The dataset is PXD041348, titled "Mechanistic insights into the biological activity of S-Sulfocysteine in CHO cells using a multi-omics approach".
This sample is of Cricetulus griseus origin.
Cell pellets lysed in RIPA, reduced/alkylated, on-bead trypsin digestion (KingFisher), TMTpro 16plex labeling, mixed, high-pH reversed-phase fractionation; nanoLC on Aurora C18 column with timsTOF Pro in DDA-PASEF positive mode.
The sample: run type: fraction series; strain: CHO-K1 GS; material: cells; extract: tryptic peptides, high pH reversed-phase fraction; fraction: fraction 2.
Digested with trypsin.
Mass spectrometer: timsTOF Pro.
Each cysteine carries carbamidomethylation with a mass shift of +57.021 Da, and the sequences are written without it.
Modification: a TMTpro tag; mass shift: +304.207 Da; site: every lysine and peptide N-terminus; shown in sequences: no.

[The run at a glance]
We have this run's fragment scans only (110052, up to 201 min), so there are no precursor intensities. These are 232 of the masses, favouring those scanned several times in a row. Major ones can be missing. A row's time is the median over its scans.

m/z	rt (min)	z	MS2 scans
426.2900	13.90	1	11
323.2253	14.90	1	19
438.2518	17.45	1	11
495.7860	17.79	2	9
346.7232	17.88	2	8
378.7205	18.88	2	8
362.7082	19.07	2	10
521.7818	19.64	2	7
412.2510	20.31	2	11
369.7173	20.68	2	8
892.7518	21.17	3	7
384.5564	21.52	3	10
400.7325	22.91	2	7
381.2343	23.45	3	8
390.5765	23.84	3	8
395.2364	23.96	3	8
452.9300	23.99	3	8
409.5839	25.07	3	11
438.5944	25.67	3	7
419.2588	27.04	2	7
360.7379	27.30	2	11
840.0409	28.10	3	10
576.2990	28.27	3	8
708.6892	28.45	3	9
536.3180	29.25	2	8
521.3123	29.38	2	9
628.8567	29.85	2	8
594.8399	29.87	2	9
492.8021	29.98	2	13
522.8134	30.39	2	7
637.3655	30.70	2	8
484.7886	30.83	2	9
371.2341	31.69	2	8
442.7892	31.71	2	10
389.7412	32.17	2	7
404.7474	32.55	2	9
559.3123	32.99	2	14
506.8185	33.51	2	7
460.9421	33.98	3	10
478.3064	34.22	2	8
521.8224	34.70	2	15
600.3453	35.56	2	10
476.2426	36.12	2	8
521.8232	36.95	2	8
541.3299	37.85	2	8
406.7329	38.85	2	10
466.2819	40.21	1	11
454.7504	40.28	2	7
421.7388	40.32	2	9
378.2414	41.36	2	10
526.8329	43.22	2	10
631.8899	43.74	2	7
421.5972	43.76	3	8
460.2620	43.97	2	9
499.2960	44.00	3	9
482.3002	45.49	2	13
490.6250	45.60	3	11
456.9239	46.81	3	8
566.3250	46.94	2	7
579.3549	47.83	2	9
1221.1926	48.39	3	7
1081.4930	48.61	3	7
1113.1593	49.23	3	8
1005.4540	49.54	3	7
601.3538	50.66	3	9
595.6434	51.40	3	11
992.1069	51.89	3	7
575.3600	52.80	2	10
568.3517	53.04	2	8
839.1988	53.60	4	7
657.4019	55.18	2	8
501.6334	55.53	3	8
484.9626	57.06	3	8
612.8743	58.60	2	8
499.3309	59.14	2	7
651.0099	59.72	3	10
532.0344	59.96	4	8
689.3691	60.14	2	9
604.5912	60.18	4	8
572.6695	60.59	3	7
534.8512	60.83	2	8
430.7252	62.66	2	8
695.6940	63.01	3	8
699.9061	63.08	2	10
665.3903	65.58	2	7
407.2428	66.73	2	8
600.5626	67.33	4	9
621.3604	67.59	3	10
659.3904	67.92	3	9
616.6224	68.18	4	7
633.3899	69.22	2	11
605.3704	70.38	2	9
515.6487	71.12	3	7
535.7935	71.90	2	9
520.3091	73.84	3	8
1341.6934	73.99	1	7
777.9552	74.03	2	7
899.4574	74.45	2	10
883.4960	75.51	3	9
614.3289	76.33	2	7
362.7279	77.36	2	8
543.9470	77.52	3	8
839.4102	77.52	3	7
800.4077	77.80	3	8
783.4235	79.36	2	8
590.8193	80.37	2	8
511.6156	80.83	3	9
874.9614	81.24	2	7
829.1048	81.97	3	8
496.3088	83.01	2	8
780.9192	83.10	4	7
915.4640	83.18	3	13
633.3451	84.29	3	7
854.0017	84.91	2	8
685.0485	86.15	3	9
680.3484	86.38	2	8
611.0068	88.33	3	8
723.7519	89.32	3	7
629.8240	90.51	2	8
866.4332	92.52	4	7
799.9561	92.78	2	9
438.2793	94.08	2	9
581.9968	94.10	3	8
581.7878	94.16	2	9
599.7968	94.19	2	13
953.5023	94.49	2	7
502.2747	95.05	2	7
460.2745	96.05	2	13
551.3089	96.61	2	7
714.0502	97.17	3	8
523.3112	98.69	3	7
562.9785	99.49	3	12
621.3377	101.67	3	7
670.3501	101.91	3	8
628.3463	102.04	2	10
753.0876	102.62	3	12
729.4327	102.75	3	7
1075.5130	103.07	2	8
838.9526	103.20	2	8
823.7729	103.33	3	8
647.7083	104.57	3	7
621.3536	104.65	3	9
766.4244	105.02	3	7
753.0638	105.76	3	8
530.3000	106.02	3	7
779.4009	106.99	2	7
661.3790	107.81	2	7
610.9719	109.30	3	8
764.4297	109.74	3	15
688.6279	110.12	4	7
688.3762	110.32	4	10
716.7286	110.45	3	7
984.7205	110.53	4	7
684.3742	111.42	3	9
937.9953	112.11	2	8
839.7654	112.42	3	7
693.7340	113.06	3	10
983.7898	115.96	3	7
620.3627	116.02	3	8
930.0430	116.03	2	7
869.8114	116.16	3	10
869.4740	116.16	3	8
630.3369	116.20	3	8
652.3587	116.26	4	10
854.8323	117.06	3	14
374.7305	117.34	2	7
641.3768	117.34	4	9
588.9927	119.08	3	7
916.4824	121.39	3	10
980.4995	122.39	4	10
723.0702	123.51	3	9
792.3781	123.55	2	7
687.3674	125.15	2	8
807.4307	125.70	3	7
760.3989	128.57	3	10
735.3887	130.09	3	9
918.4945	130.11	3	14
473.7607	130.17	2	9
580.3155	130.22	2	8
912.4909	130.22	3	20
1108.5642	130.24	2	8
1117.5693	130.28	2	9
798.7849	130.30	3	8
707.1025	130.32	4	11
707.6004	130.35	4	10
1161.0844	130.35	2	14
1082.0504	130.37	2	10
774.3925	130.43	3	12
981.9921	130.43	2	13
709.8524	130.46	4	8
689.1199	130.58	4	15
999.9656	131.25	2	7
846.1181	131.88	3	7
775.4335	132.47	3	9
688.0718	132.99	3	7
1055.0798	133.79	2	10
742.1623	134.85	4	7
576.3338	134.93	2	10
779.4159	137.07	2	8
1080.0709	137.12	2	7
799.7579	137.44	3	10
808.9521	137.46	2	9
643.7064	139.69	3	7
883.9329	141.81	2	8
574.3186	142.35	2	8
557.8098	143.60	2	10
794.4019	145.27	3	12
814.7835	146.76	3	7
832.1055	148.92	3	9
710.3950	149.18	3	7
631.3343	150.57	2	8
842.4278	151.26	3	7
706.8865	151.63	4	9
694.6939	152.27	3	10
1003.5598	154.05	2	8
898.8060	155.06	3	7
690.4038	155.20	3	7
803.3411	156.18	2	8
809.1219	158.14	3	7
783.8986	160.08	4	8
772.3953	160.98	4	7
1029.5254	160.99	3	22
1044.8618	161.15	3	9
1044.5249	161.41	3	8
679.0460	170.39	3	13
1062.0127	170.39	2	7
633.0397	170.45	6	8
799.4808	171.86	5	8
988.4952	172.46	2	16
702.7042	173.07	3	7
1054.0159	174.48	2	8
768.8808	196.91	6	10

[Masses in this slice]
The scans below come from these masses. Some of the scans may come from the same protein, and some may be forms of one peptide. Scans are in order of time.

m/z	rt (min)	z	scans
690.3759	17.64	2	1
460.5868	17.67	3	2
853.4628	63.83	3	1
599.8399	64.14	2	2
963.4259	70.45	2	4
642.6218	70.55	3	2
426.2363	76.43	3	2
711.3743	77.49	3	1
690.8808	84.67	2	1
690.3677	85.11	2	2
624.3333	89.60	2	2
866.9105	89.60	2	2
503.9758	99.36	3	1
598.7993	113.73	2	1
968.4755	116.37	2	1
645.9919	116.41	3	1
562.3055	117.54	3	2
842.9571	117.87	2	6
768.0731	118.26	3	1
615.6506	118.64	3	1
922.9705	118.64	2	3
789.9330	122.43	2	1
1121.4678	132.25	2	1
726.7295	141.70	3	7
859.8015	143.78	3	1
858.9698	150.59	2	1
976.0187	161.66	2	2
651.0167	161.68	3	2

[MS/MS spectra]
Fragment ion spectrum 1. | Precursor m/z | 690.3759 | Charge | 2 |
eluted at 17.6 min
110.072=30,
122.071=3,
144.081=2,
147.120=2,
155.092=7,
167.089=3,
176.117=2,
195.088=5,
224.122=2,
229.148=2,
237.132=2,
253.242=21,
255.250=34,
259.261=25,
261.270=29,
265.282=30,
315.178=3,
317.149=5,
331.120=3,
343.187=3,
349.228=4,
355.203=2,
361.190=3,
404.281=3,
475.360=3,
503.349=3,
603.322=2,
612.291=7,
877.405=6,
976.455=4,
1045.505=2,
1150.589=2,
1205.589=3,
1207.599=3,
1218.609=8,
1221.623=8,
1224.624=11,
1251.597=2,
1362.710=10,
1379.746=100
Peptide candidates:
1) VVHQNHGER, secure
Fragment matches: 1379.746 is precursor | 110.072 is imm(H) | 612.291 is y5 | 877.405 is y7 | 976.455 is y8 | 475.360 is a2 | 404.281 is b1 | 361.190 is y3 | 503.349 is b2 | 603.322 is b8^2

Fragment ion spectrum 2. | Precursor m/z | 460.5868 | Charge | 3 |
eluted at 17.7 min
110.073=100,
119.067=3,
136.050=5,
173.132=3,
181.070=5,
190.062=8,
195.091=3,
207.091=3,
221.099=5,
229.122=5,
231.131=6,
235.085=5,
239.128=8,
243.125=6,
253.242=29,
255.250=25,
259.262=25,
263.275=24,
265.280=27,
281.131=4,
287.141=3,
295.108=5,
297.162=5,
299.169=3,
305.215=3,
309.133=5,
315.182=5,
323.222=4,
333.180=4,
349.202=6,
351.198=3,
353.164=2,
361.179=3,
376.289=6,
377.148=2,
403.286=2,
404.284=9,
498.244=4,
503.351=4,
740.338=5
Peptide candidates:
1) VVHQNHGER, secure
Fragment matches: 110.073 is imm(H) | 404.284 is b1 | 376.289 is a1 | 309.133 is int NHG | 740.338 is y6 | 498.244 is y4 | 503.351 is b2 | 305.215 is tag ion | 361.179 is y3

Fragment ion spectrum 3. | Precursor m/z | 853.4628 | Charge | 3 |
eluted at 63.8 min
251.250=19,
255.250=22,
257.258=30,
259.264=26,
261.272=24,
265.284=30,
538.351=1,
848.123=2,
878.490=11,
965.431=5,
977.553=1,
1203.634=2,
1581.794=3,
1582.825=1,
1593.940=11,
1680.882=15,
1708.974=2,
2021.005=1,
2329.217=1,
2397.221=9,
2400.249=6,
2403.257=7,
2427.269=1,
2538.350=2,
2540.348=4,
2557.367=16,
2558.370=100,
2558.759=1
Peptide candidates:
1) EQCQDPSKVPNESK, probable
Fragment matches: 2558.370 is precursor | 1680.882 is b9 | 1593.940 is y9 | 878.490 is y5 | 965.431 is b5 | 1581.794 is b8 | 1708.974 is y10 | 977.553 is y6 | 538.351 is y2 | 2021.005 is b12

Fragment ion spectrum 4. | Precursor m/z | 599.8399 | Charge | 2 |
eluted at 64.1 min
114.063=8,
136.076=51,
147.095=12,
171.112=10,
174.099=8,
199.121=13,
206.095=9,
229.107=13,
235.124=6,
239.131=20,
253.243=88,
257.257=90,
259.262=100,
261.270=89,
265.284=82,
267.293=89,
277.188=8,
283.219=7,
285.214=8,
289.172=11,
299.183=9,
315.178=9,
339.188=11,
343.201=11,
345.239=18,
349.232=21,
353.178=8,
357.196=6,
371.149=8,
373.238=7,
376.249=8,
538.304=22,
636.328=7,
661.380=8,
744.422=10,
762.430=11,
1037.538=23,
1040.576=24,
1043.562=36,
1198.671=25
Peptide candidates:
1) AVADTVYR, uncertain
Fragment matches: 136.076 is imm(Y) | 1198.671 is precursor | 538.304 is y4 | 762.430 is b5 | 744.422 is b5-H2O | 376.249 is b1 | 661.380 is b4

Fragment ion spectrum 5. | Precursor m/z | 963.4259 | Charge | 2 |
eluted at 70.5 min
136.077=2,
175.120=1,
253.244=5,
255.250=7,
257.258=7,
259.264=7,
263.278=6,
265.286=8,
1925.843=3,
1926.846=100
Peptide candidates:
1) ICDECNYGSYQGR, uncertain
Fragment matches: 1925.843 is precursor | 136.077 is imm(Y) | 175.120 is y1

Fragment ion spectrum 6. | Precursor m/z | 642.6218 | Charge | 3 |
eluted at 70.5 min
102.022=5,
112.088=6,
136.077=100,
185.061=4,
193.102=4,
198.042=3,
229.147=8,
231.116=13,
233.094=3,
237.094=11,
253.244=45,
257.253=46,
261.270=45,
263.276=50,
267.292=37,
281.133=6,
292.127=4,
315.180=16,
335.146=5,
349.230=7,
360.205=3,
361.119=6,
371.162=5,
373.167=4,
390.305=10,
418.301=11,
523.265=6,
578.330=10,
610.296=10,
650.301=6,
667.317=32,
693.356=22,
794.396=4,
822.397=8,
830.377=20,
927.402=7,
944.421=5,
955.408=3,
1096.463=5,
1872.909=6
Peptide candidates:
1) ICDECNYGSYQGR, secure
Fragment matches: 136.077 is imm(Y) | 667.317 is y6 | 693.356 is b3 | 830.377 is y7 | 418.301 is b1 | 390.305 is a1 | 578.330 is b2 | 610.296 is y5 | 822.397 is b4 | 927.402 is y8-NH3 | 650.301 is y6-NH3 | 112.088 is imm(R-NH3) | 523.265 is y4 | 944.421 is y8 | 1096.463 is b6 | 292.127 is int YQ | 360.205 is y3

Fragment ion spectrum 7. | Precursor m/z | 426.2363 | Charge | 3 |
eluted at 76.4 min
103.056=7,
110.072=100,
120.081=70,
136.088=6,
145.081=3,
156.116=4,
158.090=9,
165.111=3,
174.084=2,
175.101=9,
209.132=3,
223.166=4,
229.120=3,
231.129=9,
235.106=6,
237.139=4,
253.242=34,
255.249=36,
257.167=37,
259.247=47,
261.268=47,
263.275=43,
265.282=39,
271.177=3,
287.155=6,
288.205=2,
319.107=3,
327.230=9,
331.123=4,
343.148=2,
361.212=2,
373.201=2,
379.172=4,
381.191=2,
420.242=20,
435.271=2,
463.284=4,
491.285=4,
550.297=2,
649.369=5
Peptide candidates:
1) DAHVDFLR, secure
Fragment matches: 110.072 is imm(H) | 120.081 is imm(F) | 420.242 is b1 | 158.090 is y1-NH3 | 649.369 is y5 | 463.284 is a2 | 491.285 is b2 | 271.177 is y2-NH3 | 550.297 is y4 | 288.205 is y2 | 435.271 is y3

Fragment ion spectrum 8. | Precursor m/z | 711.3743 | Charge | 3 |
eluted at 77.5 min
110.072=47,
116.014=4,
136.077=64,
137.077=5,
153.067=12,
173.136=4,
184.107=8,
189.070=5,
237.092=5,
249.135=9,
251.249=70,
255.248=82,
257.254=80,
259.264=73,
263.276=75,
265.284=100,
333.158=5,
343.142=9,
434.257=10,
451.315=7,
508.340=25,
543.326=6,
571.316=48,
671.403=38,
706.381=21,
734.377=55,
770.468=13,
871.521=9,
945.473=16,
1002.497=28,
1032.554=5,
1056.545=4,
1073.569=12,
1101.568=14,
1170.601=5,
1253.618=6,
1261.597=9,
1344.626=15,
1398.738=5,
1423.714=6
Peptide candidates:
1) EHYPNGVCTVYGK, secure
Fragment matches: 136.077 is imm(Y) | 734.377 is b3 | 571.316 is b2 | 110.072 is imm(H) | 671.403 is y3 | 1002.497 is b6 | 508.340 is y2 | 706.381 is a3 | 945.473 is b5 | 1344.626 is b9-H2O | 1101.568 is b7 | 770.468 is y4 | 1073.569 is a7 | 434.257 is b1 | 871.521 is y5 | 1261.597 is b8 | 451.315 is y1 | 543.326 is a2 | 1170.601 is y8-NH3 | 1398.738 is y10

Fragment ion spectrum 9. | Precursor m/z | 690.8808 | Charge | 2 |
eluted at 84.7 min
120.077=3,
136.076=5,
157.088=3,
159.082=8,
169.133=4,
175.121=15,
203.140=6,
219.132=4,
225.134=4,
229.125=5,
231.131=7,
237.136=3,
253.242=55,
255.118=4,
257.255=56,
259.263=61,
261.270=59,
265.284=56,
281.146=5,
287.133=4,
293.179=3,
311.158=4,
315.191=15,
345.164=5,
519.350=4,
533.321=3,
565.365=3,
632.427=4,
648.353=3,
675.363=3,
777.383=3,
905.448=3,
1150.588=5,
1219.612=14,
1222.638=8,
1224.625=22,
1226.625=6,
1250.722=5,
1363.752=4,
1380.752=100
Peptide candidates:
1) TLLMENAER, probable
Fragment matches: 1380.752 is precursor | 175.121 is y1 | 519.350 is b2 | 287.133 is y2-NH3 | 632.427 is b3

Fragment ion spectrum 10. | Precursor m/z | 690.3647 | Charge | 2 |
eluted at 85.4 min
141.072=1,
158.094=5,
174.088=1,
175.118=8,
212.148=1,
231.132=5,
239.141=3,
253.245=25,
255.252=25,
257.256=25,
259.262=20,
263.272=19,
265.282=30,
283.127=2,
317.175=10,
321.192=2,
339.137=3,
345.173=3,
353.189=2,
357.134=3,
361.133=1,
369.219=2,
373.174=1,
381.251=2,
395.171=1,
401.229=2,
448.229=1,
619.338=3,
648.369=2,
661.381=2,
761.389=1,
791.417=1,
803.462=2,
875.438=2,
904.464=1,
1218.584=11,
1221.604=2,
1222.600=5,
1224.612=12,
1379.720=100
Peptide candidates:
1) AENAIESWR, favoured
Fragment matches: 1379.720 is precursor | 175.118 is y1 | 158.094 is y1-NH3 | 619.338 is b3 | 875.438 is y7 | 803.462 is b5 | 761.389 is y6 | 448.229 is y3

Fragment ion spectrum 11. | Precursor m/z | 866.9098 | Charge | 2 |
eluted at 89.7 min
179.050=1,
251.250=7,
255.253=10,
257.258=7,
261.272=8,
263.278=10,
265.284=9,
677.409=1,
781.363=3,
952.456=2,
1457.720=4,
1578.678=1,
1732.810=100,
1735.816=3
Peptide candidates:
1) CVICDSYVRPC, probable
Fragment matches: 1732.810 is precursor | 1457.720 is b9 | 781.363 is y6 | 952.456 is b5 | 677.409 is b3 | 179.050 is y1

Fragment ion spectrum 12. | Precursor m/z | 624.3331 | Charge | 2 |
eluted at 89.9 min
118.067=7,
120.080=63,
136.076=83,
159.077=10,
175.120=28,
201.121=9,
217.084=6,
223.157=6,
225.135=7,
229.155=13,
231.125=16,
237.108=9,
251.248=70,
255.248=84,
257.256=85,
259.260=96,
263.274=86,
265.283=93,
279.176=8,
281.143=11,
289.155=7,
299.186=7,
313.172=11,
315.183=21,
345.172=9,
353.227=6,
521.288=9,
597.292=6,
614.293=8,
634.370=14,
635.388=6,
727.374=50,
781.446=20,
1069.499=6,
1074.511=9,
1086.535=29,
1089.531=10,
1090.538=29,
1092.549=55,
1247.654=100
Peptide candidates:
1) TDLFYER, probable
Fragment matches: 1247.654 is precursor | 136.076 is imm(Y) | 120.080 is imm(F) | 727.374 is y5 | 175.120 is y1 | 781.446 is b4 | 634.370 is b3 | 521.288 is b2 | 614.293 is y4

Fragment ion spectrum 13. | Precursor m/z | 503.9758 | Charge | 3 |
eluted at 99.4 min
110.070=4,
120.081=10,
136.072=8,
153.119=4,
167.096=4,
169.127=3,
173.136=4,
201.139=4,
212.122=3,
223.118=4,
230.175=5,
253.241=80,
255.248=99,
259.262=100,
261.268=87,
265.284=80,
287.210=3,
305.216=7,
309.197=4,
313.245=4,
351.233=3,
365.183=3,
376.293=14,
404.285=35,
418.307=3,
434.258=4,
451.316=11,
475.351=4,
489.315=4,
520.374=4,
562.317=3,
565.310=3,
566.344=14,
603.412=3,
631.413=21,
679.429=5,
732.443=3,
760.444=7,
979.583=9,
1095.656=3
Peptide candidates:
1) VVQEALDK, secure
Fragment matches: 404.285 is b1 | 631.413 is b3 | 566.344 is y2 | 376.293 is a1 | 451.316 is y1 | 760.444 is b4 | 305.216 is tag ion | 679.429 is y3 | 475.351 is a2 | 603.412 is a3 | 732.443 is y4-H2O

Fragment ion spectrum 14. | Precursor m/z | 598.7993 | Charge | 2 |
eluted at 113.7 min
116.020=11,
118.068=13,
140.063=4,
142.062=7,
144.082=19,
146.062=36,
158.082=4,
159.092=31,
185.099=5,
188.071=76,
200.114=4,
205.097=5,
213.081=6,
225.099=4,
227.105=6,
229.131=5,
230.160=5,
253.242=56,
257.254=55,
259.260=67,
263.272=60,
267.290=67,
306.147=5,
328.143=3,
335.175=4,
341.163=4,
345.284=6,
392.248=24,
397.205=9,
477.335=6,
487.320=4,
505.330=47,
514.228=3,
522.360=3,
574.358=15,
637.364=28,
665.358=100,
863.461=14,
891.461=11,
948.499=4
Peptide candidates:
1) SLCPETW, probable
Fragment matches: 665.358 is b3 | 505.330 is b2 | 159.092 is imm(W) | 637.364 is a3 | 392.248 is b1 | 863.461 is a5 | 891.461 is b5 | 477.335 is a2 | 306.147 is y2 | 205.097 is y1 | 487.320 is b2-H2O | 514.228 is y4-H2O

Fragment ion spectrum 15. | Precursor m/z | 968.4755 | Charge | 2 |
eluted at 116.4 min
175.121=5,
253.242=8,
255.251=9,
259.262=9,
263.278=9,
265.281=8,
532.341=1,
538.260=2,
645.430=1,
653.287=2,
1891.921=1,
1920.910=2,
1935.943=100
Peptide candidates:
1) QVICVYTDDFTDR, probable
Fragment matches: 1935.943 is precursor | 175.121 is y1 | 653.287 is y5 | 538.260 is y4 | 532.341 is b2 | 645.430 is b3

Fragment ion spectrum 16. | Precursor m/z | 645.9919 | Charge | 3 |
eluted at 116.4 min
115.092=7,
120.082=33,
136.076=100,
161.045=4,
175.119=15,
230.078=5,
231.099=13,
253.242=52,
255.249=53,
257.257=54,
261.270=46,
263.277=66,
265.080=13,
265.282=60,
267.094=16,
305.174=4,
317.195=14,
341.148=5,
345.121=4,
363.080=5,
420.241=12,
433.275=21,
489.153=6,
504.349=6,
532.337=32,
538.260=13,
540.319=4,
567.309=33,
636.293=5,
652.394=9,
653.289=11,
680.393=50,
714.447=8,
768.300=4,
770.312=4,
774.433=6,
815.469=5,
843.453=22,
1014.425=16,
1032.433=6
Same neutral mass as scan 15, at another charge and at about the same time. Recurring here: scan 15's b2, y1, y4 and y5.
Peptide candidates:
1) QVICVYTDDFTDR, probable
Fragment matches: 136.076 is imm(Y) | 120.082 is imm(F) | 532.337 is b2 | 433.275 is b1 | 1014.425 is y8-H2O | 175.119 is y1 | 538.260 is y4 | 653.289 is y5 | 504.349 is a2 | 1032.433 is y8

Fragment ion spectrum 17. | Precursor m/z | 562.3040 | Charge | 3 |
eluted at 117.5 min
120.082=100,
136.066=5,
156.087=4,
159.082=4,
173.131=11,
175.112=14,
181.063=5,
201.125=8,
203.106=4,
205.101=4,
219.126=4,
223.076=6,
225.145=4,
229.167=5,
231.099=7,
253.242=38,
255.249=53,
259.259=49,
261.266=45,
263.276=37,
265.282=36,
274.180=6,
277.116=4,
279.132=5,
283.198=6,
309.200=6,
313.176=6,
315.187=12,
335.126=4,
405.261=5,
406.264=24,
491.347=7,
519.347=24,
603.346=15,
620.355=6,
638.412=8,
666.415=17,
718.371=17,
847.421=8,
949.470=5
Peptide candidates:
1) TLFATEDSLEVR, secure
Fragment matches: 120.082 is imm(F) | 519.347 is b2 | 406.264 is b1 | 718.371 is y6 | 666.415 is b3 | 603.346 is y5 | 847.421 is y7 | 638.412 is a3 | 491.347 is a2

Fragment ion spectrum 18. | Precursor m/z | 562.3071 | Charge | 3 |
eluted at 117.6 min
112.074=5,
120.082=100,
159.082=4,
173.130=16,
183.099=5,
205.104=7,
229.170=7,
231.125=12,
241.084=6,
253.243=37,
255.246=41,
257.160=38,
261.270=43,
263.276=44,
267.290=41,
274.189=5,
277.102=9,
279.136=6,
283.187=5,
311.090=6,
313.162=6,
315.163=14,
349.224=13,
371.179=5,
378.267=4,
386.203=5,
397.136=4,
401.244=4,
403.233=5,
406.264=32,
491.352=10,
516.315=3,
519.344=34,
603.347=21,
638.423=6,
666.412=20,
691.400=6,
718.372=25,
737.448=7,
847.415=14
The same precursor as scan 17 and at about the same time. Shared peaks include scan 17's b1, b2, b3, y5, y6 and y7.
Peptide candidates:
1) TLFATEDSLEVR, secure
Fragment matches: 120.082 is imm(F) | 257.160 is y2-NH3 | 519.344 is b2 | 406.264 is b1 | 718.372 is y6 | 603.347 is y5 | 666.412 is b3 | 847.415 is y7 | 491.352 is a2 | 737.448 is b4 | 638.423 is a3 | 403.233 is y3 | 274.189 is y2 | 386.203 is y3-NH3 | 378.267 is a1 | 516.315 is y4

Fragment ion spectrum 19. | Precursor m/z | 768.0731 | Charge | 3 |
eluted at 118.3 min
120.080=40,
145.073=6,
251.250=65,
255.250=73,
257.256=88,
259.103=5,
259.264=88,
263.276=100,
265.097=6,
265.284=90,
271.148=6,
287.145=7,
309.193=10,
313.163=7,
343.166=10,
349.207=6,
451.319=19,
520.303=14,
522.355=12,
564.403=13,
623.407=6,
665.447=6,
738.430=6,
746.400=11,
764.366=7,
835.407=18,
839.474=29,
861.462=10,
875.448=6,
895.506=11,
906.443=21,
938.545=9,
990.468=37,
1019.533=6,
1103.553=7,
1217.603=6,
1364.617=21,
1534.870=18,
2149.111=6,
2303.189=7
Peptide candidates:
1) QSPEEDLNFVTDTAK, secure
Fragment matches: 120.080 is imm(F) | 990.468 is b6 | 839.474 is y5 | 451.319 is y1 | 520.303 is b2 | 522.355 is y2 | 746.400 is b4 | 938.545 is y6 | 1103.553 is b7 | 875.448 is b5 | 623.407 is y3 | 738.430 is y4 | 1217.603 is b8
Likely also present: CGNQAAIM(+15.99)ELDDTLK [z=3] - 564.403 is y2 | 665.447 is y3 | 764.366 is b4 | 835.407 is b5 | 895.506 is y5 | 906.443 is b6

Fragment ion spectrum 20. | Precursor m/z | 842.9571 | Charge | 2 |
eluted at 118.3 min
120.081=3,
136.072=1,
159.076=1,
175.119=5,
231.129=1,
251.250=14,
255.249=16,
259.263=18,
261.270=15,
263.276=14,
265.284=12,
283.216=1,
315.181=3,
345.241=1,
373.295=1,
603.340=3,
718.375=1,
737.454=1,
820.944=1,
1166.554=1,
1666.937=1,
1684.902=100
Same neutral mass as scan 18, in a different charge state. Shared peaks include that scan's b4, y5 and y6.
Peptide candidates:
1) TLFATEDSLEVR, probable
Fragment matches: 1684.902 is precursor | 175.119 is y1 | 603.340 is y5 | 120.081 is imm(F) | 1166.554 is y10 | 718.375 is y6 | 737.454 is b4

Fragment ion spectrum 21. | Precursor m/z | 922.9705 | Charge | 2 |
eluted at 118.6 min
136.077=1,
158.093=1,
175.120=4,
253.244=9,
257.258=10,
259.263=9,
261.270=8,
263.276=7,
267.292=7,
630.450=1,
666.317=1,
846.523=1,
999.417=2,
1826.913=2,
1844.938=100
Peptide candidates:
1) LLVTDMSDAEQYR, probable
Fragment matches: 1844.938 is precursor | 175.120 is y1 | 999.417 is y8 | 630.450 is b3 | 158.093 is y1-NH3 | 666.317 is y5 | 846.523 is b5 | 136.077 is imm(Y)

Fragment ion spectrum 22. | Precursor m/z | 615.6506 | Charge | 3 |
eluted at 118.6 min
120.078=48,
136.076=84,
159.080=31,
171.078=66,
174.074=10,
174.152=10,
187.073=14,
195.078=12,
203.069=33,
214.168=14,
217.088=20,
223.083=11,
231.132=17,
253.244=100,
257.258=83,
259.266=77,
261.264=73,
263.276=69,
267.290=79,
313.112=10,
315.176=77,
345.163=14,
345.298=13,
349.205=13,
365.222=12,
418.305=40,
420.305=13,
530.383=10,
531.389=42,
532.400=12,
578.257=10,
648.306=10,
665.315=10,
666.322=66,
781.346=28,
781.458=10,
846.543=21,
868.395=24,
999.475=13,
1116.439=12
Peptide candidates:
1) LLVTDMSDAEQYR, probable
Fragment matches: 136.076 is imm(Y) | 666.322 is y5 | 531.389 is b2 | 418.305 is b1 | 781.346 is y6 | 868.395 is y7 | 846.543 is b5 | 648.306 is y5-H2O | 578.257 is y4-NH3

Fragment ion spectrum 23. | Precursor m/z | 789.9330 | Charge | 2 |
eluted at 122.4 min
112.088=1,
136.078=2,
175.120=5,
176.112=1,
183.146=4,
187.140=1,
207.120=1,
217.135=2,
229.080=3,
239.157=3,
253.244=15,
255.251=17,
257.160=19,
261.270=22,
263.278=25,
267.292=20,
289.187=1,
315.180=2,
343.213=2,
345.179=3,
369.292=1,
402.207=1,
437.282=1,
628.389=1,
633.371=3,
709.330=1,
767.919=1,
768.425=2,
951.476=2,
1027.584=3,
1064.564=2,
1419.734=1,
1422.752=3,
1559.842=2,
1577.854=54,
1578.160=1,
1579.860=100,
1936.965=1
Peptide candidates:
1) MDASLEIPLER via the M+1 peak, favoured
Fragment matches: 1577.854 is precursor | 175.120 is y1 | 1027.584 is y9 | 951.476 is b6 | 1064.564 is b7 | 112.088 is imm(R-NH3)

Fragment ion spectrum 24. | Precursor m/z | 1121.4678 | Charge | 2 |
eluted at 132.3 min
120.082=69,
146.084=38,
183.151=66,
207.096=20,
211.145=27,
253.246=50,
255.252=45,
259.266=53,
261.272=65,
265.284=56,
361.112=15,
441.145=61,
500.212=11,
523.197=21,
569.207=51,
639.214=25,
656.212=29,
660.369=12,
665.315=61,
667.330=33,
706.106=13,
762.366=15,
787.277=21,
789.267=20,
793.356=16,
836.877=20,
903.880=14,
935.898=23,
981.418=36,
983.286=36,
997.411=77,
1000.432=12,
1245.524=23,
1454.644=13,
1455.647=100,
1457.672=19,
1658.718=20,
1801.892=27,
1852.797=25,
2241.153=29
Peptide candidates:
1) ETMCSSMNPIMSQCFD, favoured
Fragment matches: 1455.647 is b10 | 997.411 is y8 | 120.082 is imm(F) | 441.145 is y3 | 569.207 is y4 | 639.214 is y5-NH3 | 1245.524 is b8 | 523.197 is int SQCF | 787.277 is y6 | 1000.432 is b6

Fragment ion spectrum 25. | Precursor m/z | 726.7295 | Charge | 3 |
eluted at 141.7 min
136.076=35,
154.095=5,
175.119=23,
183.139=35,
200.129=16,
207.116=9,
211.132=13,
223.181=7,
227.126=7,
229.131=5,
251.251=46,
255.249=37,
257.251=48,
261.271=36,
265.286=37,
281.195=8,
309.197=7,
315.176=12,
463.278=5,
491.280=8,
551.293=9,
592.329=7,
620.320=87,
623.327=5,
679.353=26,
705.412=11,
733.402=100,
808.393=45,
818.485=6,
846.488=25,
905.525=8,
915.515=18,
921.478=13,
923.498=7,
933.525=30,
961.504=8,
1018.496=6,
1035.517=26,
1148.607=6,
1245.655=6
Peptide candidates:
1) GEELLSPLNLEQAAYAR, secure
Fragment matches: 733.402 is b4 | 620.320 is b3 | 808.393 is y7 | 136.076 is imm(Y) | 933.525 is b6 | 679.353 is y6 | 1035.517 is y9 | 846.488 is b5 | 175.119 is y1 | 915.515 is b6-H2O | 921.478 is y8 | 705.412 is a4 | 551.293 is y5 | 491.280 is b2 | 905.525 is a6 | 592.329 is a3 | 1148.607 is y10 | 1245.655 is y11 | 1018.496 is y9-NH3 | 463.278 is a2 | 623.327 is y11^2 | 229.131 is y2-NH3

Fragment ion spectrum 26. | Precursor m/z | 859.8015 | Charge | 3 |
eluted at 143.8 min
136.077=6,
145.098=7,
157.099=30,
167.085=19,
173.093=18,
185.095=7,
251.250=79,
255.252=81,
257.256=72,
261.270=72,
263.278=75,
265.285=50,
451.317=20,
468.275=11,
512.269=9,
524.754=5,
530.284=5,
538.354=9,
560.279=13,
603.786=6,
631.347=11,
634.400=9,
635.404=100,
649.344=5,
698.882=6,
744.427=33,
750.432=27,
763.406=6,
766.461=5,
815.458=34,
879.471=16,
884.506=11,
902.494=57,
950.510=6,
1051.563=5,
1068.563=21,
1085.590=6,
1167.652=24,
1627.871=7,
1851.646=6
Peptide candidates:
1) YYIASPSVLDITAEDPSK, secure
Fragment matches: 635.404 is y3 | 902.494 is b5 | 815.458 is b4 | 744.427 is b3 | 750.432 is y4 | 1167.652 is b8-H2O | 1068.563 is b7-H2O | 451.317 is y1 | 879.471 is y5 | 631.347 is b2 | 468.275 is b1 | 512.269 is int PSVLD | 538.354 is y2 | 1627.871 is b12 | 950.510 is y6 | 136.077 is imm(Y) | 1051.563 is y7

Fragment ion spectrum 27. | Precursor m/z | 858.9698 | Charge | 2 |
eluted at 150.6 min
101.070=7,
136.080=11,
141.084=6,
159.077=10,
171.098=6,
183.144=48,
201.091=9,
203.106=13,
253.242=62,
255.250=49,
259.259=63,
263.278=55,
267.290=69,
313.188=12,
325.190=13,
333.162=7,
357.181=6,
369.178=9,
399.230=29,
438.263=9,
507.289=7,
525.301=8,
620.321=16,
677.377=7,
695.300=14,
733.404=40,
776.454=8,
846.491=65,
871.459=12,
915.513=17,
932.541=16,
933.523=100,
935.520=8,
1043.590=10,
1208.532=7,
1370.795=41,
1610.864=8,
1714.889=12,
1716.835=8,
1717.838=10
Relative to scan 25, the neutral mass is about 461.24 Da lighter. The peaks in common include scan 25's b3, b4, b5 and b6.
Peptide candidates:
1) GEELLSPLNLEQA, favoured
Fragment matches: 933.523 is b6 | 846.491 is b5 | 1370.795 is b10 | 733.404 is b4 | 915.513 is b6-H2O | 620.321 is b3 | 325.190 is int PLN | 871.459 is y8 | 201.091 is y2-NH3 | 1610.864 is b12-NH3 | 101.070 is imm(Q)

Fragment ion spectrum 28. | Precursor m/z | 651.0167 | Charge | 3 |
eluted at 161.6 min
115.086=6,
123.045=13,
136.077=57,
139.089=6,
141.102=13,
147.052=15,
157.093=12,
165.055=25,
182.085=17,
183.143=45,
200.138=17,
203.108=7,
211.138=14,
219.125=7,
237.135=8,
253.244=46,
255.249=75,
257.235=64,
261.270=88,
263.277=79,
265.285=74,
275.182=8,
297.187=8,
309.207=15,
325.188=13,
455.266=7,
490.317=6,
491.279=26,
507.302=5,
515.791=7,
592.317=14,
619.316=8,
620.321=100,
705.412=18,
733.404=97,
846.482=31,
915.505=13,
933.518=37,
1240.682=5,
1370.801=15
Against scan 25, the neutral mass is about 227.14 Da lighter. Shared peaks include scan 25's b2, b3, b4, b5 and b6.
Peptide candidates:
1) GEELLSPLNLEQAAY, probable
Fragment matches: 620.321 is b3 | 733.404 is b4 | 136.077 is imm(Y) | 933.518 is b6 | 846.482 is b5 | 491.279 is b2 | 705.412 is a4 | 1370.801 is b10 | 592.317 is a3 | 325.188 is int PLN | 915.505 is b6-H2O | 1240.682 is b9-NH3

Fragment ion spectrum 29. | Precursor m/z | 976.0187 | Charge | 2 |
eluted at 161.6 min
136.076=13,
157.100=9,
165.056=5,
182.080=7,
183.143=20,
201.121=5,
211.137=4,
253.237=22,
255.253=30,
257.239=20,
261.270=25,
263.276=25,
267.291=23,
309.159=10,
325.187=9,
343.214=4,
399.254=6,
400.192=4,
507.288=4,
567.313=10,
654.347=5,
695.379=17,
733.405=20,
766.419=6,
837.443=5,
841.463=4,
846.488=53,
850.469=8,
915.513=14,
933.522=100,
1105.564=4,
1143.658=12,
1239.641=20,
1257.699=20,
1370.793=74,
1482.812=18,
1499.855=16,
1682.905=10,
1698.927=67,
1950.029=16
Same neutral mass as scan 28, in a different charge state and at about the same time. Shared peaks include scan 28's b4, b5, b6 and b10.
Peptide candidates:
1) GEELLSPLNLEQAAY, secure
Fragment matches: 933.522 is b6 | 1370.793 is b10 | 1698.927 is b13 | 846.488 is b5 | 733.405 is b4 | 1257.699 is b9 | 1482.812 is b11-NH3 | 915.513 is b6-H2O | 136.076 is imm(Y) | 1143.658 is b8 | 567.313 is int PLNLE | 325.187 is int PLN | 182.080 is y1 | 1105.564 is y10

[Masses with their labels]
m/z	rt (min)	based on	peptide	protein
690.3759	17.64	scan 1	VVHQNHGER	Myo1c
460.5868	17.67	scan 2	VVHQNHGER	Myo1c
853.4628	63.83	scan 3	EQCQDPSKVPNESK	Ncstn
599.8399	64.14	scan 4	AVADTVYR (only a guess)	Myo1c, if the peptide is right
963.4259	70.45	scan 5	ICDECNYGSYQGR (uncertain)	Phf5a, if the peptide is right
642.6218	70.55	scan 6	ICDECNYGSYQGR	Phf5a
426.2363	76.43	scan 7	DAHVDFLR	Ints13
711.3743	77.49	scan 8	EHYPNGVCTVYGK	Capza2
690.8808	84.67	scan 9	TLLMENAER	Ints13
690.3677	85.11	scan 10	AENAIESWR (uncertain)	Capza2, if the peptide is right
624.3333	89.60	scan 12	TDLFYER	Phf5a
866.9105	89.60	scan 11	CVICDSYVRPC	Phf5a
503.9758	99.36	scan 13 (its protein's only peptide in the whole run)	VVQEALDK	PGY2 (or a close relative) (rests on one peptide)
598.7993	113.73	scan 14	SLCPETW	Myo1c
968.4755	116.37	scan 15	QVICVYTDDFTDR	CUNH11orf68
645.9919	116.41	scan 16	QVICVYTDDFTDR	CUNH11orf68
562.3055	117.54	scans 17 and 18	TLFATEDSLEVR	Myo1c
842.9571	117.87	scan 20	TLFATEDSLEVR	Myo1c
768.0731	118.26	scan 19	QSPEEDLNFVTDTAK	Ncstn
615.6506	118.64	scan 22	LLVTDMSDAEQYR	Hat1
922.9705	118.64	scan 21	LLVTDMSDAEQYR	Hat1
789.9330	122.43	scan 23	MDASLEIPLER via the M+1 peak (uncertain)	Ints13, if the peptide is right
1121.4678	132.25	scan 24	ETMCSSMNPIMSQCFD (uncertain)	Myo1c, if the peptide is right
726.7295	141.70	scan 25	GEELLSPLNLEQAAYAR	Myo1c
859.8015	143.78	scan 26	YYIASPSVLDITAEDPSK	Hat1
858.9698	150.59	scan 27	GEELLSPLNLEQA (uncertain)	Myo1c, if the peptide is right
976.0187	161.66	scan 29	GEELLSPLNLEQAAY	Myo1c
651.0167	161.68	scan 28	GEELLSPLNLEQAAY	Myo1c

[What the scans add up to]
- Scans 1, 2, 14, 17, 18, 20, 25, 28 and 29: 5 peptides of Unconventional myosin-Ic (Myo1c, A0A8C2M4C8). These scans cover residues 227-235, 362-378, 677-683 and 722-733 of its 1063 residues. Scans 4, 24 and 27 may belong here too.
- Scans 3 and 19: 2 peptides of Nicastrin (Ncstn, A0A8C2QG42). These scans cover residues 471-485 and 584-597 of its 709 residues.
- Scans 6, 11 and 12: 3 peptides of PHD finger protein 5A (Phf5a, A0A3L7I2U8). These scans cover residues 30-40, 45-57 and 96-102 of its 110 residues. Scan 5 may belong here too.
- Scans 7 and 9: 2 peptides of Integrator complex subunit 13 (Ints13, A0A8C2MF10). These scans cover residues 145-153 and 288-295 of its 732 residues. Scan 23 may belong here too.
- Scans 21, 22 and 26: 2 peptides of Histone acetyltransferase type B catalytic subunit (Hat1, A0A8C2LIU2). These scans cover residues 263-280 and 337-349 of its 419 residues.